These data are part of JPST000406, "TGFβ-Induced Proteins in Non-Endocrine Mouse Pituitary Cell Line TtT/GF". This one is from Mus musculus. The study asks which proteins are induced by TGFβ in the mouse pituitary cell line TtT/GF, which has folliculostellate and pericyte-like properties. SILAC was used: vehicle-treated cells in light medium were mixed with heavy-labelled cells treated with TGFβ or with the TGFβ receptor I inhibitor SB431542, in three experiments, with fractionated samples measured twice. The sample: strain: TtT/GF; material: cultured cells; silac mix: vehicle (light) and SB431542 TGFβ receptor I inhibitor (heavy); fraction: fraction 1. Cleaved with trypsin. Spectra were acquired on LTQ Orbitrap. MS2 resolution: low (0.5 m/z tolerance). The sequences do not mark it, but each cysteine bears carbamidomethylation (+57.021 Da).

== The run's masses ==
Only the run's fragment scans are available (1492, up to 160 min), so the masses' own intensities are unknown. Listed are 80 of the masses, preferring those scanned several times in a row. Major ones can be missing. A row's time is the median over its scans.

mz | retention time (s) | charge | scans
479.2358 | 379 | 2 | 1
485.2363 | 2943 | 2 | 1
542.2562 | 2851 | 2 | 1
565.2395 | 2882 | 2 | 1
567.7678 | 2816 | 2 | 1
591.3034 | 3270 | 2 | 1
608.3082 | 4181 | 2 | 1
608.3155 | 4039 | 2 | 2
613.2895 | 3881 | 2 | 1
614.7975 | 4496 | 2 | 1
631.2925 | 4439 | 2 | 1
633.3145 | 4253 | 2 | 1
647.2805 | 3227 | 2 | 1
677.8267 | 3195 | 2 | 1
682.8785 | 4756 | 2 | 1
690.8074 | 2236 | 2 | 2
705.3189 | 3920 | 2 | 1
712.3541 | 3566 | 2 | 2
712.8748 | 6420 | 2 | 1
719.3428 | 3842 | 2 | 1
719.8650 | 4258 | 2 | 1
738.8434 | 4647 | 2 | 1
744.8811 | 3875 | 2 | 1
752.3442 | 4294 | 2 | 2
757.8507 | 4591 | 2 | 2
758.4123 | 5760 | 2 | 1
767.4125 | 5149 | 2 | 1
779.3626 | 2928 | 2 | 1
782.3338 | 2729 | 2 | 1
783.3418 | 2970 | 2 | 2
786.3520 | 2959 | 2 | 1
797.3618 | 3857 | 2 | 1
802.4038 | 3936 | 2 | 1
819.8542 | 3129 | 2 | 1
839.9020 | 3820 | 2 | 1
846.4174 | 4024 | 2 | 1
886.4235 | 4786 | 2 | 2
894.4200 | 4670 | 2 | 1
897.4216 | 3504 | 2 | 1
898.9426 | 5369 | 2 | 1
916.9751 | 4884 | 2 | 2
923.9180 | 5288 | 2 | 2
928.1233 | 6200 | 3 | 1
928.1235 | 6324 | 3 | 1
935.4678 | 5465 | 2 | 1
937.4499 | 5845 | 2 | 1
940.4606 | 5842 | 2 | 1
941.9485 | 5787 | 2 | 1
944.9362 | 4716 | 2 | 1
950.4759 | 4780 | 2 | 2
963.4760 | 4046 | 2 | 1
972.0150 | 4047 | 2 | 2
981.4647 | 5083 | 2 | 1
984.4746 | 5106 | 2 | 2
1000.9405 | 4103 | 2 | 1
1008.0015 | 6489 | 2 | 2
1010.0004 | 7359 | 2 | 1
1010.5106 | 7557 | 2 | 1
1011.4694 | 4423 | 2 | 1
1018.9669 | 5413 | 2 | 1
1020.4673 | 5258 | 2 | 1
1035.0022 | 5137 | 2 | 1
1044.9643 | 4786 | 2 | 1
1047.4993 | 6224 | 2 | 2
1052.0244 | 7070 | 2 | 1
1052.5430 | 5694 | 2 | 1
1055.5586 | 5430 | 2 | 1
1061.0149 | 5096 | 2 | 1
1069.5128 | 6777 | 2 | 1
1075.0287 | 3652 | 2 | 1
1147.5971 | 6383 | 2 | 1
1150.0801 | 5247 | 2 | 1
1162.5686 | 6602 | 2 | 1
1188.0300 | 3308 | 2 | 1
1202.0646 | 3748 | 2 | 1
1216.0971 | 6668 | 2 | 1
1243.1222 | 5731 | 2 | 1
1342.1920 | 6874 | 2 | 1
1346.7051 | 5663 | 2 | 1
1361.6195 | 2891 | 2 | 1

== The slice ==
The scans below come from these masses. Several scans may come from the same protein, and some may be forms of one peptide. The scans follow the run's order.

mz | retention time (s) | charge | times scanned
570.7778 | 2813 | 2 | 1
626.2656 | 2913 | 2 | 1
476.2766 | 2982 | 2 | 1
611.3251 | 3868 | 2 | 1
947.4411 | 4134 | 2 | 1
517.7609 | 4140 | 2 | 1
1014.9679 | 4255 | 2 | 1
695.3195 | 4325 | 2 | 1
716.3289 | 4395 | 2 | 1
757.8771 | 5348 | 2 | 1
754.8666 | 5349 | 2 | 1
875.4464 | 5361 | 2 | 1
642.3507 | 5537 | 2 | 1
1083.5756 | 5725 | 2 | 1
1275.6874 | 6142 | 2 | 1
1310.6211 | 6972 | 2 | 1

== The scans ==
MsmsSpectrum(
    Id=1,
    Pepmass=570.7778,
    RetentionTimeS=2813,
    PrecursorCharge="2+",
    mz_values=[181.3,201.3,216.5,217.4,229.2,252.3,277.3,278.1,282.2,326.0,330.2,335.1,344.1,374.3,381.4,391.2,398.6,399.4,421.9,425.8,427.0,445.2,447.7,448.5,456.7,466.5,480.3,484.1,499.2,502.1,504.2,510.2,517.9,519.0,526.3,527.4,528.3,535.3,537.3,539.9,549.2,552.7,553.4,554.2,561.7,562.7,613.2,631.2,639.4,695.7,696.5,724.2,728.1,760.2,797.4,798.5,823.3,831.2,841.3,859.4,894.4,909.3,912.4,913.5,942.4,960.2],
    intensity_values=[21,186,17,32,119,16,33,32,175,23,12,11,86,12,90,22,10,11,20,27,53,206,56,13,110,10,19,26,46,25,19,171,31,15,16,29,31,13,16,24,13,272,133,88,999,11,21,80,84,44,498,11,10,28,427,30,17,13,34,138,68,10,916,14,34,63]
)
Peptide call: DLDTGEEVTR[Label:13C(6)] (near certain, 99%)
Source protein: Tubulin--tyrosine ligase-like protein 12 (Ttll12, Q3UDE2)
Assigned peaks:
201.3 → a2
229.2 → b2
282.2 → y2
344.1 → b3
381.4 → y3
445.2 → b4
447.7 → y8-H2O(2+)
456.7 → y8(2+)
502.1 → b5
510.2 → y4
561.7 → precursor-H2O(2+)
613.2 → b6-H2O
631.2 → b6
639.4 → y5
696.5 → y6
760.2 → b7
797.4 → y7
798.5 → y7 M+1
841.3 → b8-H2O
859.4 → b8
894.4 → y8-H2O
912.4 → y8
913.5 → y8 M+1
942.4 → b9-H2O

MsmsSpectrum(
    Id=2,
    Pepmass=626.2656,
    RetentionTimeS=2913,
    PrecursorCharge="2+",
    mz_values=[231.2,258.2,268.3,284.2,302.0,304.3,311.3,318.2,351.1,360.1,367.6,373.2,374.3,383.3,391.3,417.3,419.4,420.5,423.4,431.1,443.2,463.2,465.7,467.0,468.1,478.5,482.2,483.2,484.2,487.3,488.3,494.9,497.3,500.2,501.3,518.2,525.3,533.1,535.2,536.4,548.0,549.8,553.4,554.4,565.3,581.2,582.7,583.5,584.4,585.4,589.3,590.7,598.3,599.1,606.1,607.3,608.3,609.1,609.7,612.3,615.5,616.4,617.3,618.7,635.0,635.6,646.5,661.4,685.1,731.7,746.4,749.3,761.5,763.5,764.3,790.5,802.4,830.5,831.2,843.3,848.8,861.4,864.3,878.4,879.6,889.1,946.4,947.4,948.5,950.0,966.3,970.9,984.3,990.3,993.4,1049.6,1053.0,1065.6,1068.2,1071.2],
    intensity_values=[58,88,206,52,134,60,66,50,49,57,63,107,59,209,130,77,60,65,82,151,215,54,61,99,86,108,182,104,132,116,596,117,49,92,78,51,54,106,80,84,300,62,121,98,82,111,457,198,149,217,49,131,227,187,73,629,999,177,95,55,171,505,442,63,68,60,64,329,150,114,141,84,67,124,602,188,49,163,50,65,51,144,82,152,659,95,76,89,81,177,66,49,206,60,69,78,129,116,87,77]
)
Peptide call: ADDADEFGYSR[Label:13C(6)] (near certain, 99%)
Source protein: Staphylococcal nuclease domain-containing protein 1 (Snd1, Q78PY7)
Assigned peaks:
268.3 → y2
284.2 → b3-H2O
302.0 → b3
318.2 → y5(2+)
373.2 → b4
488.3 → y4
589.3 → a6
746.4 → b7-H2O or y6-H2O
764.3 → y6 or b7
861.4 → y7-H2O
879.6 → y7
984.3 → b9
1065.6 → y9

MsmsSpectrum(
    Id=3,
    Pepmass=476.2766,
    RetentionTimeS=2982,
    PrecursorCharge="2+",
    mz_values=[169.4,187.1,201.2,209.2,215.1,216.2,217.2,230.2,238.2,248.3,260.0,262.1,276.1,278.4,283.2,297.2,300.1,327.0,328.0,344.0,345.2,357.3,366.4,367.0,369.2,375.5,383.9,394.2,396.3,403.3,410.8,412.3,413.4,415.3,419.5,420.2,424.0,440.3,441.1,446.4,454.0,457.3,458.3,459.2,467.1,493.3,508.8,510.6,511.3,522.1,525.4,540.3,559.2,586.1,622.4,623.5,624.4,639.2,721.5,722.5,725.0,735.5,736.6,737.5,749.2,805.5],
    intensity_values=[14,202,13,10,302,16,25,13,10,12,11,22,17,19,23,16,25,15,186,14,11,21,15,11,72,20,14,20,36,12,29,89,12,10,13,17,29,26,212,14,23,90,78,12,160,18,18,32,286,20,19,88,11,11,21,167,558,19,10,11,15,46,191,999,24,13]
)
Peptide call: DVIIVDSGK[Label:13C(6)] (near certain, 99%)
Source protein: Peptidyl-prolyl cis-trans isomerase B (Ppib, P24369)
Assigned peaks:
187.1 → a2
215.1 → b2
300.1 → a3
328.0 → b3
369.2 → y7(2+)
394.2 → y4-H2O
412.3 → y4
413.4 → y4 M+1
467.1 → precursor-H2O(2+)
511.3 → y5
540.3 → b5
624.4 → y6
737.5 → y7

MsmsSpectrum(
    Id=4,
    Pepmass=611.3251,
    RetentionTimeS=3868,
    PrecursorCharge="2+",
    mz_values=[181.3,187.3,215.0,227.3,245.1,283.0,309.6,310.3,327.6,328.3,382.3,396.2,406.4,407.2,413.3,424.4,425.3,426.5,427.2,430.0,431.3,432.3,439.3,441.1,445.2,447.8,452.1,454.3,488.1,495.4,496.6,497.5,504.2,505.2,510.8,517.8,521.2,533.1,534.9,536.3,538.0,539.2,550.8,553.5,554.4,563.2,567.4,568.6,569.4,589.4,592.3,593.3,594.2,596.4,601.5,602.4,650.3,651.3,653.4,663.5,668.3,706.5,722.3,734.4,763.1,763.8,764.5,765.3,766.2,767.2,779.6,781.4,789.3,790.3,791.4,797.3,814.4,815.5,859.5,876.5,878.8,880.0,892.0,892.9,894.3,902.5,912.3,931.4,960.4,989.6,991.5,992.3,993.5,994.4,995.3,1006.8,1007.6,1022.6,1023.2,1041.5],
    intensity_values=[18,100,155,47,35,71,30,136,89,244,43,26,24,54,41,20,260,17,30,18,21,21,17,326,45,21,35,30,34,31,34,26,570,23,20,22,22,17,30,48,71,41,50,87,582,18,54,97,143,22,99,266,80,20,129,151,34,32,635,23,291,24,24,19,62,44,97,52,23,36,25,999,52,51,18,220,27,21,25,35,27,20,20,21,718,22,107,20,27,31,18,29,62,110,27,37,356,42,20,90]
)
Peptide call: DVLLQVEDER[Label:13C(6)] (near certain, 99%)
Source protein: Myosin-9 (Myh9, Q8VDD5)
Assigned peaks:
187.3 → a2
215.0 → b2
310.3 → y2 or b3-H2O
327.6 → y5(2+)
328.3 → b3
407.2 → y3-H2O
413.3 → a4
425.3 → y3
426.5 → y3 M+1
441.1 → b4
504.2 → y8(2+)
554.4 → y4
569.4 → b5
602.4 → precursor-H2O(2+)
653.4 → y5
668.3 → b6
764.5 → y6-NH3
765.3 → y6-NH3 M+1
781.4 → y6
797.3 → b7
876.5 → y7-H2O
894.3 → y7
912.3 → b8
989.6 → y8-H2O
1007.6 → y8
1041.5 → b9

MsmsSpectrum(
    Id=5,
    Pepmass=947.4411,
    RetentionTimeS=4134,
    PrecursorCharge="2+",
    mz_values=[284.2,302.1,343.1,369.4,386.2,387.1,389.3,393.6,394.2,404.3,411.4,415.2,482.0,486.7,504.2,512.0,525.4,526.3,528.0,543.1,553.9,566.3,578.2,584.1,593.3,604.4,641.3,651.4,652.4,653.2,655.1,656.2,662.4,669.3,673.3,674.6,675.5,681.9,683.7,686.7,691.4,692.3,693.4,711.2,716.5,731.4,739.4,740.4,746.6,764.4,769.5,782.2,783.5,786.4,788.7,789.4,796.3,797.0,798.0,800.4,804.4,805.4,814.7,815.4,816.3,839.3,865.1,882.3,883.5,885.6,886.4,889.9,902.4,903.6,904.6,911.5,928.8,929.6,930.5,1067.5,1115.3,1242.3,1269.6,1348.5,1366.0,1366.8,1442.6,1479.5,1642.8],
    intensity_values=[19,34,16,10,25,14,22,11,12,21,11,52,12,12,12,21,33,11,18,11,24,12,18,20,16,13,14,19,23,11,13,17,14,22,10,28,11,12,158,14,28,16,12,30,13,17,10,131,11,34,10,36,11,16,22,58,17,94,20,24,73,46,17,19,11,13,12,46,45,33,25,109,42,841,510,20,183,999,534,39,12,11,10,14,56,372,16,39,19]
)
Peptide call: unassigned

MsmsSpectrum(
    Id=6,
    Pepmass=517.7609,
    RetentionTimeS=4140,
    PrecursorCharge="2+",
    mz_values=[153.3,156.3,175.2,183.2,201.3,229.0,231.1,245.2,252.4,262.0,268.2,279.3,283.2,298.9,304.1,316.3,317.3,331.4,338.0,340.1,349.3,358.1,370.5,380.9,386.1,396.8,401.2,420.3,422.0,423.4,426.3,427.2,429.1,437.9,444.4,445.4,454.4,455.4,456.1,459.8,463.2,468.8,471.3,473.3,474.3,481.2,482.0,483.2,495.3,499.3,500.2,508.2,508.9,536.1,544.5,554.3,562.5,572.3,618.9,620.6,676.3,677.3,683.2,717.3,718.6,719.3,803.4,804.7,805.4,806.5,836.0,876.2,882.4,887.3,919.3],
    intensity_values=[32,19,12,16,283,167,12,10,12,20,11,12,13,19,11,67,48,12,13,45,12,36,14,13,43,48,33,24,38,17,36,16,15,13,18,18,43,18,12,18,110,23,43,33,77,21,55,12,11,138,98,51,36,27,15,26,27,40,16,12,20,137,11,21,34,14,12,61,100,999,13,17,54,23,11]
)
Peptide call: DIEDVFYK[Label:13C(6)] (near certain, 99%)
Source protein: Serine/arginine-rich splicing factor 1 (Srsf1, Q6PDM2)
Assigned peaks:
153.3 → y1
201.3 → a2
229.0 → b2
316.3 → y2
340.1 → b3-H2O
358.1 → b3
463.2 → y3
473.3 → b4
508.9 → precursor-H2O(2+)
554.3 → b5-H2O
562.5 → y4
572.3 → b5
677.3 → y5
806.5 → y6
882.4 → b7

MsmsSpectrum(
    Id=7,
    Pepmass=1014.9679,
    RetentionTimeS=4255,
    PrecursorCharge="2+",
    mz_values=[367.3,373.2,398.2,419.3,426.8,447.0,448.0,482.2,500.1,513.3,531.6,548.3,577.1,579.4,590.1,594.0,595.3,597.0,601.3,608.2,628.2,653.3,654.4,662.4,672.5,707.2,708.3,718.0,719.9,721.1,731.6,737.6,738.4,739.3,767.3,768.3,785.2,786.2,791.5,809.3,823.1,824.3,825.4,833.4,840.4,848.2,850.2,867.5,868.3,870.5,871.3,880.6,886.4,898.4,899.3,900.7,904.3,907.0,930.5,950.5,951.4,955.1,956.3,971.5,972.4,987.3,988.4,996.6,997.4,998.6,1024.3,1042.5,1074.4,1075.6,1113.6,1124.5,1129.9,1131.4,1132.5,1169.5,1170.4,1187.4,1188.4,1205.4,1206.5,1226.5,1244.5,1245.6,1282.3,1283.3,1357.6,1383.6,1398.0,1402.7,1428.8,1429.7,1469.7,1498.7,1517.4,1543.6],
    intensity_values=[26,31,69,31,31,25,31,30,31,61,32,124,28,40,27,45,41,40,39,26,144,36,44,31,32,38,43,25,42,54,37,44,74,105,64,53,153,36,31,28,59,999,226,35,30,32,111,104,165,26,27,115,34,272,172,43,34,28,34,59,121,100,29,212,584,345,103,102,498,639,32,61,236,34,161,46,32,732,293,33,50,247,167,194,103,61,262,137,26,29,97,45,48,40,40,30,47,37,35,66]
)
Peptide call: LDQEDALLGSYPVDDGCR[Label:13C(6)] (near certain, 99%)
Source protein: Tubulin-folding cofactor B (Tbcb, Q9D1E6)
Assigned peaks:
398.2 → y3
628.2 → y5
767.3 → b7-H2O
785.2 → b7
786.2 → b7 M+1
824.3 → y7
825.4 → y7 M+1
898.4 → b8
899.3 → b8 M+1
987.3 → y8
988.4 → y8 M+1
1024.3 → b10-H2O
1042.5 → b10
1074.4 → y9
1075.6 → y9 M+1
1131.4 → y10
1132.5 → y10 M+1
1187.4 → b11-H2O
1188.4 → b11-H2O M+1
1205.4 → b11
1206.5 → b11 M+1
1226.5 → y11-H2O
1244.5 → y11
1245.6 → y11 M+1
1357.6 → y12
1383.6 → b13-H2O
1498.7 → b14-H2O
1543.6 → y14

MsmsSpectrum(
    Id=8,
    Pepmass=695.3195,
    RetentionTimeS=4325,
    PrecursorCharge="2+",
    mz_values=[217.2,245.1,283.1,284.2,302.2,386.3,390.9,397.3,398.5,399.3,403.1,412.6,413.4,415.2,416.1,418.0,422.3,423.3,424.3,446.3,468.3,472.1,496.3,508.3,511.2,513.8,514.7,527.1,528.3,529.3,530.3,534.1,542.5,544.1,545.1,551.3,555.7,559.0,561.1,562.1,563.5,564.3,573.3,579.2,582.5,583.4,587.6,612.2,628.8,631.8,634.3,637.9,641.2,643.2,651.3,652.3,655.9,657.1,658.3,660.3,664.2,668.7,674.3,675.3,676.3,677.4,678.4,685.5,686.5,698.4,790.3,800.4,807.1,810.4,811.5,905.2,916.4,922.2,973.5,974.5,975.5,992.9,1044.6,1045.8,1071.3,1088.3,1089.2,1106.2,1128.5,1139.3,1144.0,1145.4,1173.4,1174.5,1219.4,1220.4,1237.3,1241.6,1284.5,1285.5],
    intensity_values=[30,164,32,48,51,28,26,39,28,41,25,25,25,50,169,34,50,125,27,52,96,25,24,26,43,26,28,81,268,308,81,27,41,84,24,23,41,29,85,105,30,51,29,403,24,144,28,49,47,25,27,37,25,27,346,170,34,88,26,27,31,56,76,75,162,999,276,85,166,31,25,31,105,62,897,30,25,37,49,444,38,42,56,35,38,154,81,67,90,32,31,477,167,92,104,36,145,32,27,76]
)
Peptide call: DEGNYLDDALMK[Label:13C(6)] (near certain, 99%)
Source protein: Annexin A4 (Anxa4, P97429)
Assigned peaks:
245.1 → b2
302.2 → b3
397.3 → y3
416.1 → b4
468.3 → y4
551.3 → a5
561.1 → b5-H2O
562.1 → b5-NH3
579.2 → b5
583.4 → y5
674.3 → b6-H2O
686.5 → precursor-H2O(2+)
698.4 → y6
790.3 → b7-NH3
807.1 → b7
811.5 → y7
905.2 → b8-NH3
922.2 → b8
974.5 → y8
1088.3 → y9 or b10-H2O
1128.5 → y10-NH3
1145.4 → y10
1219.4 → b11-H2O
1237.3 → b11

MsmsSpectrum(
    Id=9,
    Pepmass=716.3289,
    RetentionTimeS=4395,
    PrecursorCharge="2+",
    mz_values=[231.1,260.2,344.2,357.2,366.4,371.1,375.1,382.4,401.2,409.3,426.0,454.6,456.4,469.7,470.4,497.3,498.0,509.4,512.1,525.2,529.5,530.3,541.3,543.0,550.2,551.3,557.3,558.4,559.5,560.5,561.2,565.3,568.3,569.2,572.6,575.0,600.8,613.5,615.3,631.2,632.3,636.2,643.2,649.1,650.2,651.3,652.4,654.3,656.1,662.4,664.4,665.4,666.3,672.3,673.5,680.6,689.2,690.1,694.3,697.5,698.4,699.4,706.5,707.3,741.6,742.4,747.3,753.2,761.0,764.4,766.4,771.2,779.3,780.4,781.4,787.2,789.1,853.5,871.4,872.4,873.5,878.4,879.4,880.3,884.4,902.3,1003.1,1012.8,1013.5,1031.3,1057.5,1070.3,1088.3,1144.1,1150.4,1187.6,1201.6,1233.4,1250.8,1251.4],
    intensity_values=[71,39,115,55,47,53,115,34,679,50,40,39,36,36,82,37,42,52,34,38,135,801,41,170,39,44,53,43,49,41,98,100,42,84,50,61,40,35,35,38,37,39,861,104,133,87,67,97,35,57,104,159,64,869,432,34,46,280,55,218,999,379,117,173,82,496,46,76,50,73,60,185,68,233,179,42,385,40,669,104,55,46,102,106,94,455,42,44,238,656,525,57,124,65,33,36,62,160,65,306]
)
Peptide call: DDGSWEVIEGYR[Label:13C(6)] (near certain, 99%)
Source protein: Glutamate dehydrogenase 1, mitochondrial (Glud1, P26443)
Assigned peaks:
231.1 → b2
344.2 → y2
375.1 → b4
401.2 → y3
512.1 → y4-H2O
529.5 → y8(2+)
530.3 → y4
543.0 → b5-H2O
561.2 → b5
643.2 → y5
690.1 → b6
707.3 → precursor-H2O(2+)
742.4 → y6
771.2 → b7-H2O
789.1 → b7
853.5 → y7-H2O
871.4 → y7
872.4 → y7 M+1
902.3 → b8
1031.3 → b9
1057.5 → y8
1070.3 → b10-H2O
1088.3 → b10
1201.6 → y10
1233.4 → b11-H2O
1251.4 → b11

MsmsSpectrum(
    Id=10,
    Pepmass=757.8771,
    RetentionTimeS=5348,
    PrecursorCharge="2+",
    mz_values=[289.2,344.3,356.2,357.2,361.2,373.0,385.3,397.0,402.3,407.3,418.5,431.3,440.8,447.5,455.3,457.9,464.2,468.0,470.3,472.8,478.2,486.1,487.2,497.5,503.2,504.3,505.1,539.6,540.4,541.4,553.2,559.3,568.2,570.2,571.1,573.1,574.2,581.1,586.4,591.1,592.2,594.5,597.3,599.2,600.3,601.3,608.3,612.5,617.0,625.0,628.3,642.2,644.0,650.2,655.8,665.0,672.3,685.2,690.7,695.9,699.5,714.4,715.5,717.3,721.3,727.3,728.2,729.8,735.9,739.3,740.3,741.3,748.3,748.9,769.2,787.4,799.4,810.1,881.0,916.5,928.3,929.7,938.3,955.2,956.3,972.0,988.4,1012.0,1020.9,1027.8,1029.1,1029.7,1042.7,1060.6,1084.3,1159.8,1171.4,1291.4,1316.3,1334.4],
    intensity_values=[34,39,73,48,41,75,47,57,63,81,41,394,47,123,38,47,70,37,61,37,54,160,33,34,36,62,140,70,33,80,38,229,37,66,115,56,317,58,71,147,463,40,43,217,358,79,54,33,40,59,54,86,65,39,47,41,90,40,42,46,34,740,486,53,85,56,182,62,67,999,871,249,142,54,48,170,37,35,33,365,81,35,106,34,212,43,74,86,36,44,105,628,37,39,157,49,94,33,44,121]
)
Peptide call: DAEGILEDLQSYR[Label:13C(6)] (near certain, 99%)
Source protein: CYFIP-related Rac1 interactor B (Cyrib, Q921M7)
Assigned peaks:
344.3 → y2
373.0 → b4
431.3 → y3
486.1 → b5
487.2 → b5 M+1
559.3 → y4
581.1 → b6-H2O
599.2 → b6
600.3 → y10(2+)
672.3 → y5
728.2 → b7
769.2 → y6-H2O
787.4 → y6
916.5 → y7
928.3 → a9
938.3 → b9-H2O
956.3 → b9
1029.7 → y8
1084.3 → b10
1171.4 → b11
1334.4 → b12

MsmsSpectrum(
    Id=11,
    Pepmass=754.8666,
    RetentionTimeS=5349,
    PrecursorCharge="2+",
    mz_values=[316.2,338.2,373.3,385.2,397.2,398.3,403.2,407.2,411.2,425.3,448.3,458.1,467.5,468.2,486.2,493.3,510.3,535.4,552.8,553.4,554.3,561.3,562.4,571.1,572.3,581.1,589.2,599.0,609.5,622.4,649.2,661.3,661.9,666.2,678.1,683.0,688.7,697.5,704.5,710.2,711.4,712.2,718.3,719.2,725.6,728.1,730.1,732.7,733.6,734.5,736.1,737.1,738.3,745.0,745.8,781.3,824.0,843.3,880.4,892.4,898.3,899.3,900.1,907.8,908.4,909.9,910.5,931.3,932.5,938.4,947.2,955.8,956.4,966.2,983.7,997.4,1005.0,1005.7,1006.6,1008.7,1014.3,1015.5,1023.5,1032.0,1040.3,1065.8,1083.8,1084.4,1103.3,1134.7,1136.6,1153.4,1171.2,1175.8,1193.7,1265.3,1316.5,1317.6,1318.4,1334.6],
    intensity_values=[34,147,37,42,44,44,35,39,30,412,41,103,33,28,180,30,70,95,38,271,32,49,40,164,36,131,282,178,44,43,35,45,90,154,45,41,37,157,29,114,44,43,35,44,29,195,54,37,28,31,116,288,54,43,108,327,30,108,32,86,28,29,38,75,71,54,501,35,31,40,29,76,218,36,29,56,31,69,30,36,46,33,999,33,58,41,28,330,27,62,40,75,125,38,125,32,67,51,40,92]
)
Relative to scan 10, the neutral mass is about 6.02 Da lighter. Shared peaks include scan 10's b5, b6, b7, b9, b10 and b12. Moved by the same mass: that scan's y2 to 338.2, y3 to 425.3, y4 to 553.4, y5 to 666.2, y6 to 781.3.
Peptide call: DAEGILEDLQSYR (near certain, 99%)
Source protein: CYFIP-related Rac1 interactor B (Cyrib, Q921M7)
Assigned peaks:
316.2 → b3
338.2 → y2
407.2 → y3-H2O
425.3 → y3
458.1 → a5
486.2 → b5
553.4 → y4
554.3 → y4 M+1
581.1 → b6-H2O
599.0 → b6
661.9 → y11(2+)
666.2 → y5
697.5 → y12(2+)
710.2 → b7-H2O
711.4 → b7-H2O M+1
728.1 → b7
745.8 → precursor-H2O(2+)
781.3 → y6
843.3 → b8
892.4 → y7-H2O
910.5 → y7
938.4 → b9-H2O
956.4 → b9
1023.5 → y8
1084.4 → b10
1136.6 → y9
1193.7 → y10
1316.5 → b12-H2O
1334.6 → b12

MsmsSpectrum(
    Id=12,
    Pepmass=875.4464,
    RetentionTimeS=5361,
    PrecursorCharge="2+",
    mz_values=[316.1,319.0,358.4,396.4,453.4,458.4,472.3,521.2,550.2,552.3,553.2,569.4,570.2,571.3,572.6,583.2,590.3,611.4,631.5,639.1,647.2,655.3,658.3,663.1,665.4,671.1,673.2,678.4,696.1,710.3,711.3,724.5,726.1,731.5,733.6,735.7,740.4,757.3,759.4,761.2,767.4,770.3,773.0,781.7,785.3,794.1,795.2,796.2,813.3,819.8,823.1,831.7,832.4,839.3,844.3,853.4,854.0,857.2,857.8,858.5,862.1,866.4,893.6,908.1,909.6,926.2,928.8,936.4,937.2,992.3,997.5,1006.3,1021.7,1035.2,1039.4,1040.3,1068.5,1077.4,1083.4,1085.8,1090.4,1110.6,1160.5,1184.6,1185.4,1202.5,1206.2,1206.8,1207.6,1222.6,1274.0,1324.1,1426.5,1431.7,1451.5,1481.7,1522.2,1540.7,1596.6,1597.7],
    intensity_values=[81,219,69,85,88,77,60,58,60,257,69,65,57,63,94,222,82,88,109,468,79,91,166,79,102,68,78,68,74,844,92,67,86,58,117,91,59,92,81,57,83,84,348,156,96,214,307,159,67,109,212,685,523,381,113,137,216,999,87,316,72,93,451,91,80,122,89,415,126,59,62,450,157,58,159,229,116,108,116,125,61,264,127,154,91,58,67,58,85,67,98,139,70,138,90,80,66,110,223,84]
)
Peptide call: EEVGEEAIVELVENGK[Label:13C(6)] (near certain, 99%)
Source protein: Myosin-9 (Myh9, Q8VDD5)
Assigned peaks:
552.3 → y5
553.2 → y5 M+1
647.2 → y6-H2O
665.4 → y6
673.2 → b6
726.1 → b7-H2O
794.1 → y7
839.3 → b8-H2O
857.2 → b8
866.4 → precursor-H2O(2+)
893.6 → y8
1006.3 → y9
1077.4 → y10
1426.5 → b13
1540.7 → b14

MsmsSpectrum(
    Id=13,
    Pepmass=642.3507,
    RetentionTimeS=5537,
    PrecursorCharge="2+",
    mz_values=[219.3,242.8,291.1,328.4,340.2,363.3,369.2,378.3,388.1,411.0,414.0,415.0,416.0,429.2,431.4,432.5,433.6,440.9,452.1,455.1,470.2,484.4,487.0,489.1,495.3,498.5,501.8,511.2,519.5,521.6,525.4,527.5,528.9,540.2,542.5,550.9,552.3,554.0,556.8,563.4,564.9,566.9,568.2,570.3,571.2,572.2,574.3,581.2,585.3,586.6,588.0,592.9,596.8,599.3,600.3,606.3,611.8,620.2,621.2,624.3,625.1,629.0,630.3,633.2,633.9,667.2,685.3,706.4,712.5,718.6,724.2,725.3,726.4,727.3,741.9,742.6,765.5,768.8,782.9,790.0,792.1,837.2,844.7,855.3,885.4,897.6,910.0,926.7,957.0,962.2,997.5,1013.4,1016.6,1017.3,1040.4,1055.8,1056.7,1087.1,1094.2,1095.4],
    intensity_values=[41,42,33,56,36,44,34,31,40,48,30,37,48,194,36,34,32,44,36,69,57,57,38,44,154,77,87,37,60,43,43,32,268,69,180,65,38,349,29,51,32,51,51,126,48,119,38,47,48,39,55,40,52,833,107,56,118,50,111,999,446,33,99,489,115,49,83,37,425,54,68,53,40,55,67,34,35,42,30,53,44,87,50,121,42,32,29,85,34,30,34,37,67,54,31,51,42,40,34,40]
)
Peptide call: EDLDVLGLTFR[Label:13C(6)] (near certain, 99%)
Source protein: Beta-arrestin-1 (Arrb1, Q8BWG8)
Assigned peaks:
340.2 → b3-H2O
429.2 → y3
542.5 → y4
572.2 → b5
599.3 → y5
600.3 → y5 M+1
633.2 → precursor-H2O(2+)
685.3 → b6
712.5 → y6
855.3 → b8
926.7 → y8

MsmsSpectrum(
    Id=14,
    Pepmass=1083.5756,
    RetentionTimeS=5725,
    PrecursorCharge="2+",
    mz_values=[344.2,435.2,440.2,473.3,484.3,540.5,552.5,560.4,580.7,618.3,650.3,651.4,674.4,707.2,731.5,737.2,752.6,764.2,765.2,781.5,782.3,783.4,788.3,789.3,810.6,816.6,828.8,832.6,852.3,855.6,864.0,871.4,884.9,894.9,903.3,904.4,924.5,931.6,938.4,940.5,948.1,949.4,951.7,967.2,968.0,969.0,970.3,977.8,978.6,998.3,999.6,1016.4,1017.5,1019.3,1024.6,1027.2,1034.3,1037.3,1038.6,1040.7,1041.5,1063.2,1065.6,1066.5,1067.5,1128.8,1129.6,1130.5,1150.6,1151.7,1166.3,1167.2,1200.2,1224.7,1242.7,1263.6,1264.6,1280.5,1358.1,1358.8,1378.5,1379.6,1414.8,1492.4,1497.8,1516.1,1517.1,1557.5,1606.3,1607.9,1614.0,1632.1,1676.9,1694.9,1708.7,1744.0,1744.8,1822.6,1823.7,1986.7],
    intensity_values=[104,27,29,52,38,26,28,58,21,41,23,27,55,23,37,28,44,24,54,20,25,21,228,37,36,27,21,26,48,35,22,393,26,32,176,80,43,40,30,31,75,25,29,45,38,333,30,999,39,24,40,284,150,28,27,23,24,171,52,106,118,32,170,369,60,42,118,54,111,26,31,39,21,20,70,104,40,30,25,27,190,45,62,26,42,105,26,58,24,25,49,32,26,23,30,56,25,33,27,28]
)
Peptide call: LVPLLDTGDIIIDGGNSEYR[Label:13C(6)] (near certain, 99%)
Source protein: 6-phosphogluconate dehydrogenase, decarboxylating (Pgd, Q9DCD0)
Assigned peaks:
344.2 → y2
473.3 → y3
560.4 → y4
651.4 → b6
674.4 → y5
731.5 → y6
752.6 → b7
781.5 → a8
788.3 → y7
789.3 → y7 M+1
903.3 → y8
904.4 → y8 M+1
924.5 → b9
969.0 → y18-H2O(2+)
977.8 → y18(2+)
1016.4 → y9
1017.5 → y9 M+1
1037.3 → b10
1129.6 → y10
1130.5 → y10 M+1
1150.6 → b11
1151.7 → b11 M+1
1224.7 → y11-H2O
1242.7 → y11
1263.6 → b12
1264.6 → b12 M+1
1378.5 → b13
1379.6 → b13 M+1
1414.8 → y13
1497.8 → y14-H2O
1516.1 → y14
1517.1 → y14 M+1
1676.9 → b17-NH3

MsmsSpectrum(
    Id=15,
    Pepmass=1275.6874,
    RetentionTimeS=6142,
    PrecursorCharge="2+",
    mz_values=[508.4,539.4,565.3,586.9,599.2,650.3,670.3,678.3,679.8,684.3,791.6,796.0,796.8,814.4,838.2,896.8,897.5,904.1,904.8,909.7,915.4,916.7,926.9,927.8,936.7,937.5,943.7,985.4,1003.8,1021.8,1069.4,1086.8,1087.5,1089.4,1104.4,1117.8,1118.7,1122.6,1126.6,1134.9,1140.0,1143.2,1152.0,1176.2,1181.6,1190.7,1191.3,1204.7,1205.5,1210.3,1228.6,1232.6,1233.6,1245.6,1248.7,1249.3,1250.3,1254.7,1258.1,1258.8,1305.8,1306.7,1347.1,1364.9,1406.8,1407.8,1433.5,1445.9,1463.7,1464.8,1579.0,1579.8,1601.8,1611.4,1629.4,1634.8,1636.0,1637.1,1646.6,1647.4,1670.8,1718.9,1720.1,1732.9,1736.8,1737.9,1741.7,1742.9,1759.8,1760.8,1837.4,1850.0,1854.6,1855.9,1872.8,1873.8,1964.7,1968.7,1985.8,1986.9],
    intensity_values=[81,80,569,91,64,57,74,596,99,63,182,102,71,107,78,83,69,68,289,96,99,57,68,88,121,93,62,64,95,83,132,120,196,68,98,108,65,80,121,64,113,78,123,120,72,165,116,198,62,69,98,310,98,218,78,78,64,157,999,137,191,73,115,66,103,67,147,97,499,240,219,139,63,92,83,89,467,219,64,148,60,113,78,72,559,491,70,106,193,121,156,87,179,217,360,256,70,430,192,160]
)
Peptide call: VATAQDDITGDGTTSNVLIIGELLK[Label:13C(6)] (near certain, 99%)
Source protein: T-complex protein 1 subunit zeta (Cct6a, P80317)
Assigned peaks:
508.4 → y4
565.3 → y5
678.3 → y6
684.3 → b7-NH3
791.6 → y7
814.4 → b8
897.5 → b9-H2O
904.8 → y8
915.4 → b9
1003.8 → y9
1069.4 → b11-H2O
1087.5 → b11
1117.8 → y10
1118.7 → y10 M+1
1140.0 → y22(2+)
1181.6 → y23-H2O(2+)
1190.7 → y23(2+)
1204.7 → y11
1205.5 → y11 M+1
1228.6 → b13-NH3
1245.6 → b13
1305.8 → y12
1306.7 → y12 M+1
1406.8 → y13
1407.8 → y13 M+1
1433.5 → b15
1445.9 → y14-H2O
1463.7 → y14
1464.8 → y14 M+1
1579.0 → y15
1636.0 → y16
1637.1 → y16 M+1
1646.6 → b17
1718.9 → y17-H2O
1736.8 → y17
1737.9 → y17 M+1
1741.7 → b18-H2O
1742.9 → b18-NH3
1759.8 → b18
1760.8 → b18 M+1
1850.0 → y18
1855.9 → b19-NH3
1872.8 → b19
1873.8 → b19 M+1
1985.8 → b20
1986.9 → b20 M+1

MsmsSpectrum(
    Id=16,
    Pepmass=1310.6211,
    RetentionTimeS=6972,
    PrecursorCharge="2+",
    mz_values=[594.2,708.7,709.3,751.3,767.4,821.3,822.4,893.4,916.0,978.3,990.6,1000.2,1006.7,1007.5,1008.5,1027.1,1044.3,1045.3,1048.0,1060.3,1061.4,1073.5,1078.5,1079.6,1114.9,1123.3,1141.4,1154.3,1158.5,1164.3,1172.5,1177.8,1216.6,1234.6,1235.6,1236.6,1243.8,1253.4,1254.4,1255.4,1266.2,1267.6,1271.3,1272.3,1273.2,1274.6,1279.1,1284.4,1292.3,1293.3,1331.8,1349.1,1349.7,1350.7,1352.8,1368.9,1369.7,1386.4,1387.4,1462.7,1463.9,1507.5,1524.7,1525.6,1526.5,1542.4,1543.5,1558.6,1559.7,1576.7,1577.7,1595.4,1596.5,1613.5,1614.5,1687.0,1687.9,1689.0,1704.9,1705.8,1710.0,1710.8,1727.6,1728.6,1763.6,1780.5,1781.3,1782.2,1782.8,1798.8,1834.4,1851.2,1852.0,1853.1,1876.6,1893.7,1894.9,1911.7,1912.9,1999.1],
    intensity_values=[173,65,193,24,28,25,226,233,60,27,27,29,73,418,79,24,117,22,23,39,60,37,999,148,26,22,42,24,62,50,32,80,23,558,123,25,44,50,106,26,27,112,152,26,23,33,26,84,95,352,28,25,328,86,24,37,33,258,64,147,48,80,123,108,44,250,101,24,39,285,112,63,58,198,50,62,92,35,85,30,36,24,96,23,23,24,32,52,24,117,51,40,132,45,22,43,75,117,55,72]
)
Peptide call: IYDDDFFQNLDGVANALDNIDAR[Label:13C(6)] (near certain, 99%)
Source protein: Ubiquitin-like modifier-activating enzyme 1 (Uba1, Q02053)
Assigned peaks:
594.2 → y5
709.3 → y6
751.3 → b6-H2O
822.4 → y7
893.4 → y8
1007.5 → y9
1008.5 → y9 M+1
1044.3 → b8
1045.3 → b8 M+1
1078.5 → y10
1079.6 → y10 M+1
1141.4 → b9-NH3
1158.5 → b9
1172.5 → y21(2+)
1177.8 → y11
1216.6 → y12-H2O
1234.6 → y12
1235.6 → y12 M+1
1254.4 → b10-NH3
1255.4 → b10-NH3 M+1
1349.7 → y13
1350.7 → y13 M+1
1462.7 → y14
1463.9 → y14 M+1
1524.7 → b13-H2O
1559.7 → y15-NH3
1576.7 → y15
1577.7 → y15 M+1
1704.9 → y16
1705.8 → y16 M+1
1727.6 → b15
1728.6 → b15 M+1
1798.8 → b16
1852.0 → y17
1853.1 → y17 M+1
1894.9 → b17-NH3
1911.7 → b17
1912.9 → b17 M+1

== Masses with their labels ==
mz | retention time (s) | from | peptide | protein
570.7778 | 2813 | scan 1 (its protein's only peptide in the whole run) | DLDTGEEVTR[Label:13C(6)] | Ttll12 (rests on one peptide)
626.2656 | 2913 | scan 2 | ADDADEFGYSR[Label:13C(6)] | Snd1
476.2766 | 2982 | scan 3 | DVIIVDSGK[Label:13C(6)] | Ppib
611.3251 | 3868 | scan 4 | DVLLQVEDER[Label:13C(6)] | Myh9
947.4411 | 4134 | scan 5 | unlabelled | -
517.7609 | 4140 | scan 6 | DIEDVFYK[Label:13C(6)] | Srsf1
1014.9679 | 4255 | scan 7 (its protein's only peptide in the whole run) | LDQEDALLGSYPVDDGCR[Label:13C(6)] | Tbcb (rests on one peptide)
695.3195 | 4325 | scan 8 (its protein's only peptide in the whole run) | DEGNYLDDALMK[Label:13C(6)] | Anxa4 (rests on one peptide)
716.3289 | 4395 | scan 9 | DDGSWEVIEGYR[Label:13C(6)] | Glud1
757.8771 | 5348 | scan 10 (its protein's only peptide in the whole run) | DAEGILEDLQSYR[Label:13C(6)] | Cyrib (rests on one peptide)
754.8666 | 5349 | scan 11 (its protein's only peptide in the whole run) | DAEGILEDLQSYR | Cyrib (rests on one peptide)
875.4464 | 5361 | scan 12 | EEVGEEAIVELVENGK[Label:13C(6)] | Myh9
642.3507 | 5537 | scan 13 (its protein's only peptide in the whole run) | EDLDVLGLTFR[Label:13C(6)] | Arrb1 (rests on one peptide)
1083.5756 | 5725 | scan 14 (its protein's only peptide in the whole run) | LVPLLDTGDIIIDGGNSEYR[Label:13C(6)] | Pgd (rests on one peptide)
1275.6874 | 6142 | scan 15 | VATAQDDITGDGTTSNVLIIGELLK[Label:13C(6)] | Cct6a
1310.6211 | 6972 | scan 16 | IYDDDFFQNLDGVANALDNIDAR[Label:13C(6)] | Uba1

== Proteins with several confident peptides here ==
- Scans 4 and 12: 2 peptides of Myosin-9 (Myh9, Q8VDD5). These scans cover residues 48-63 and 1846-1855 of its 1960 residues.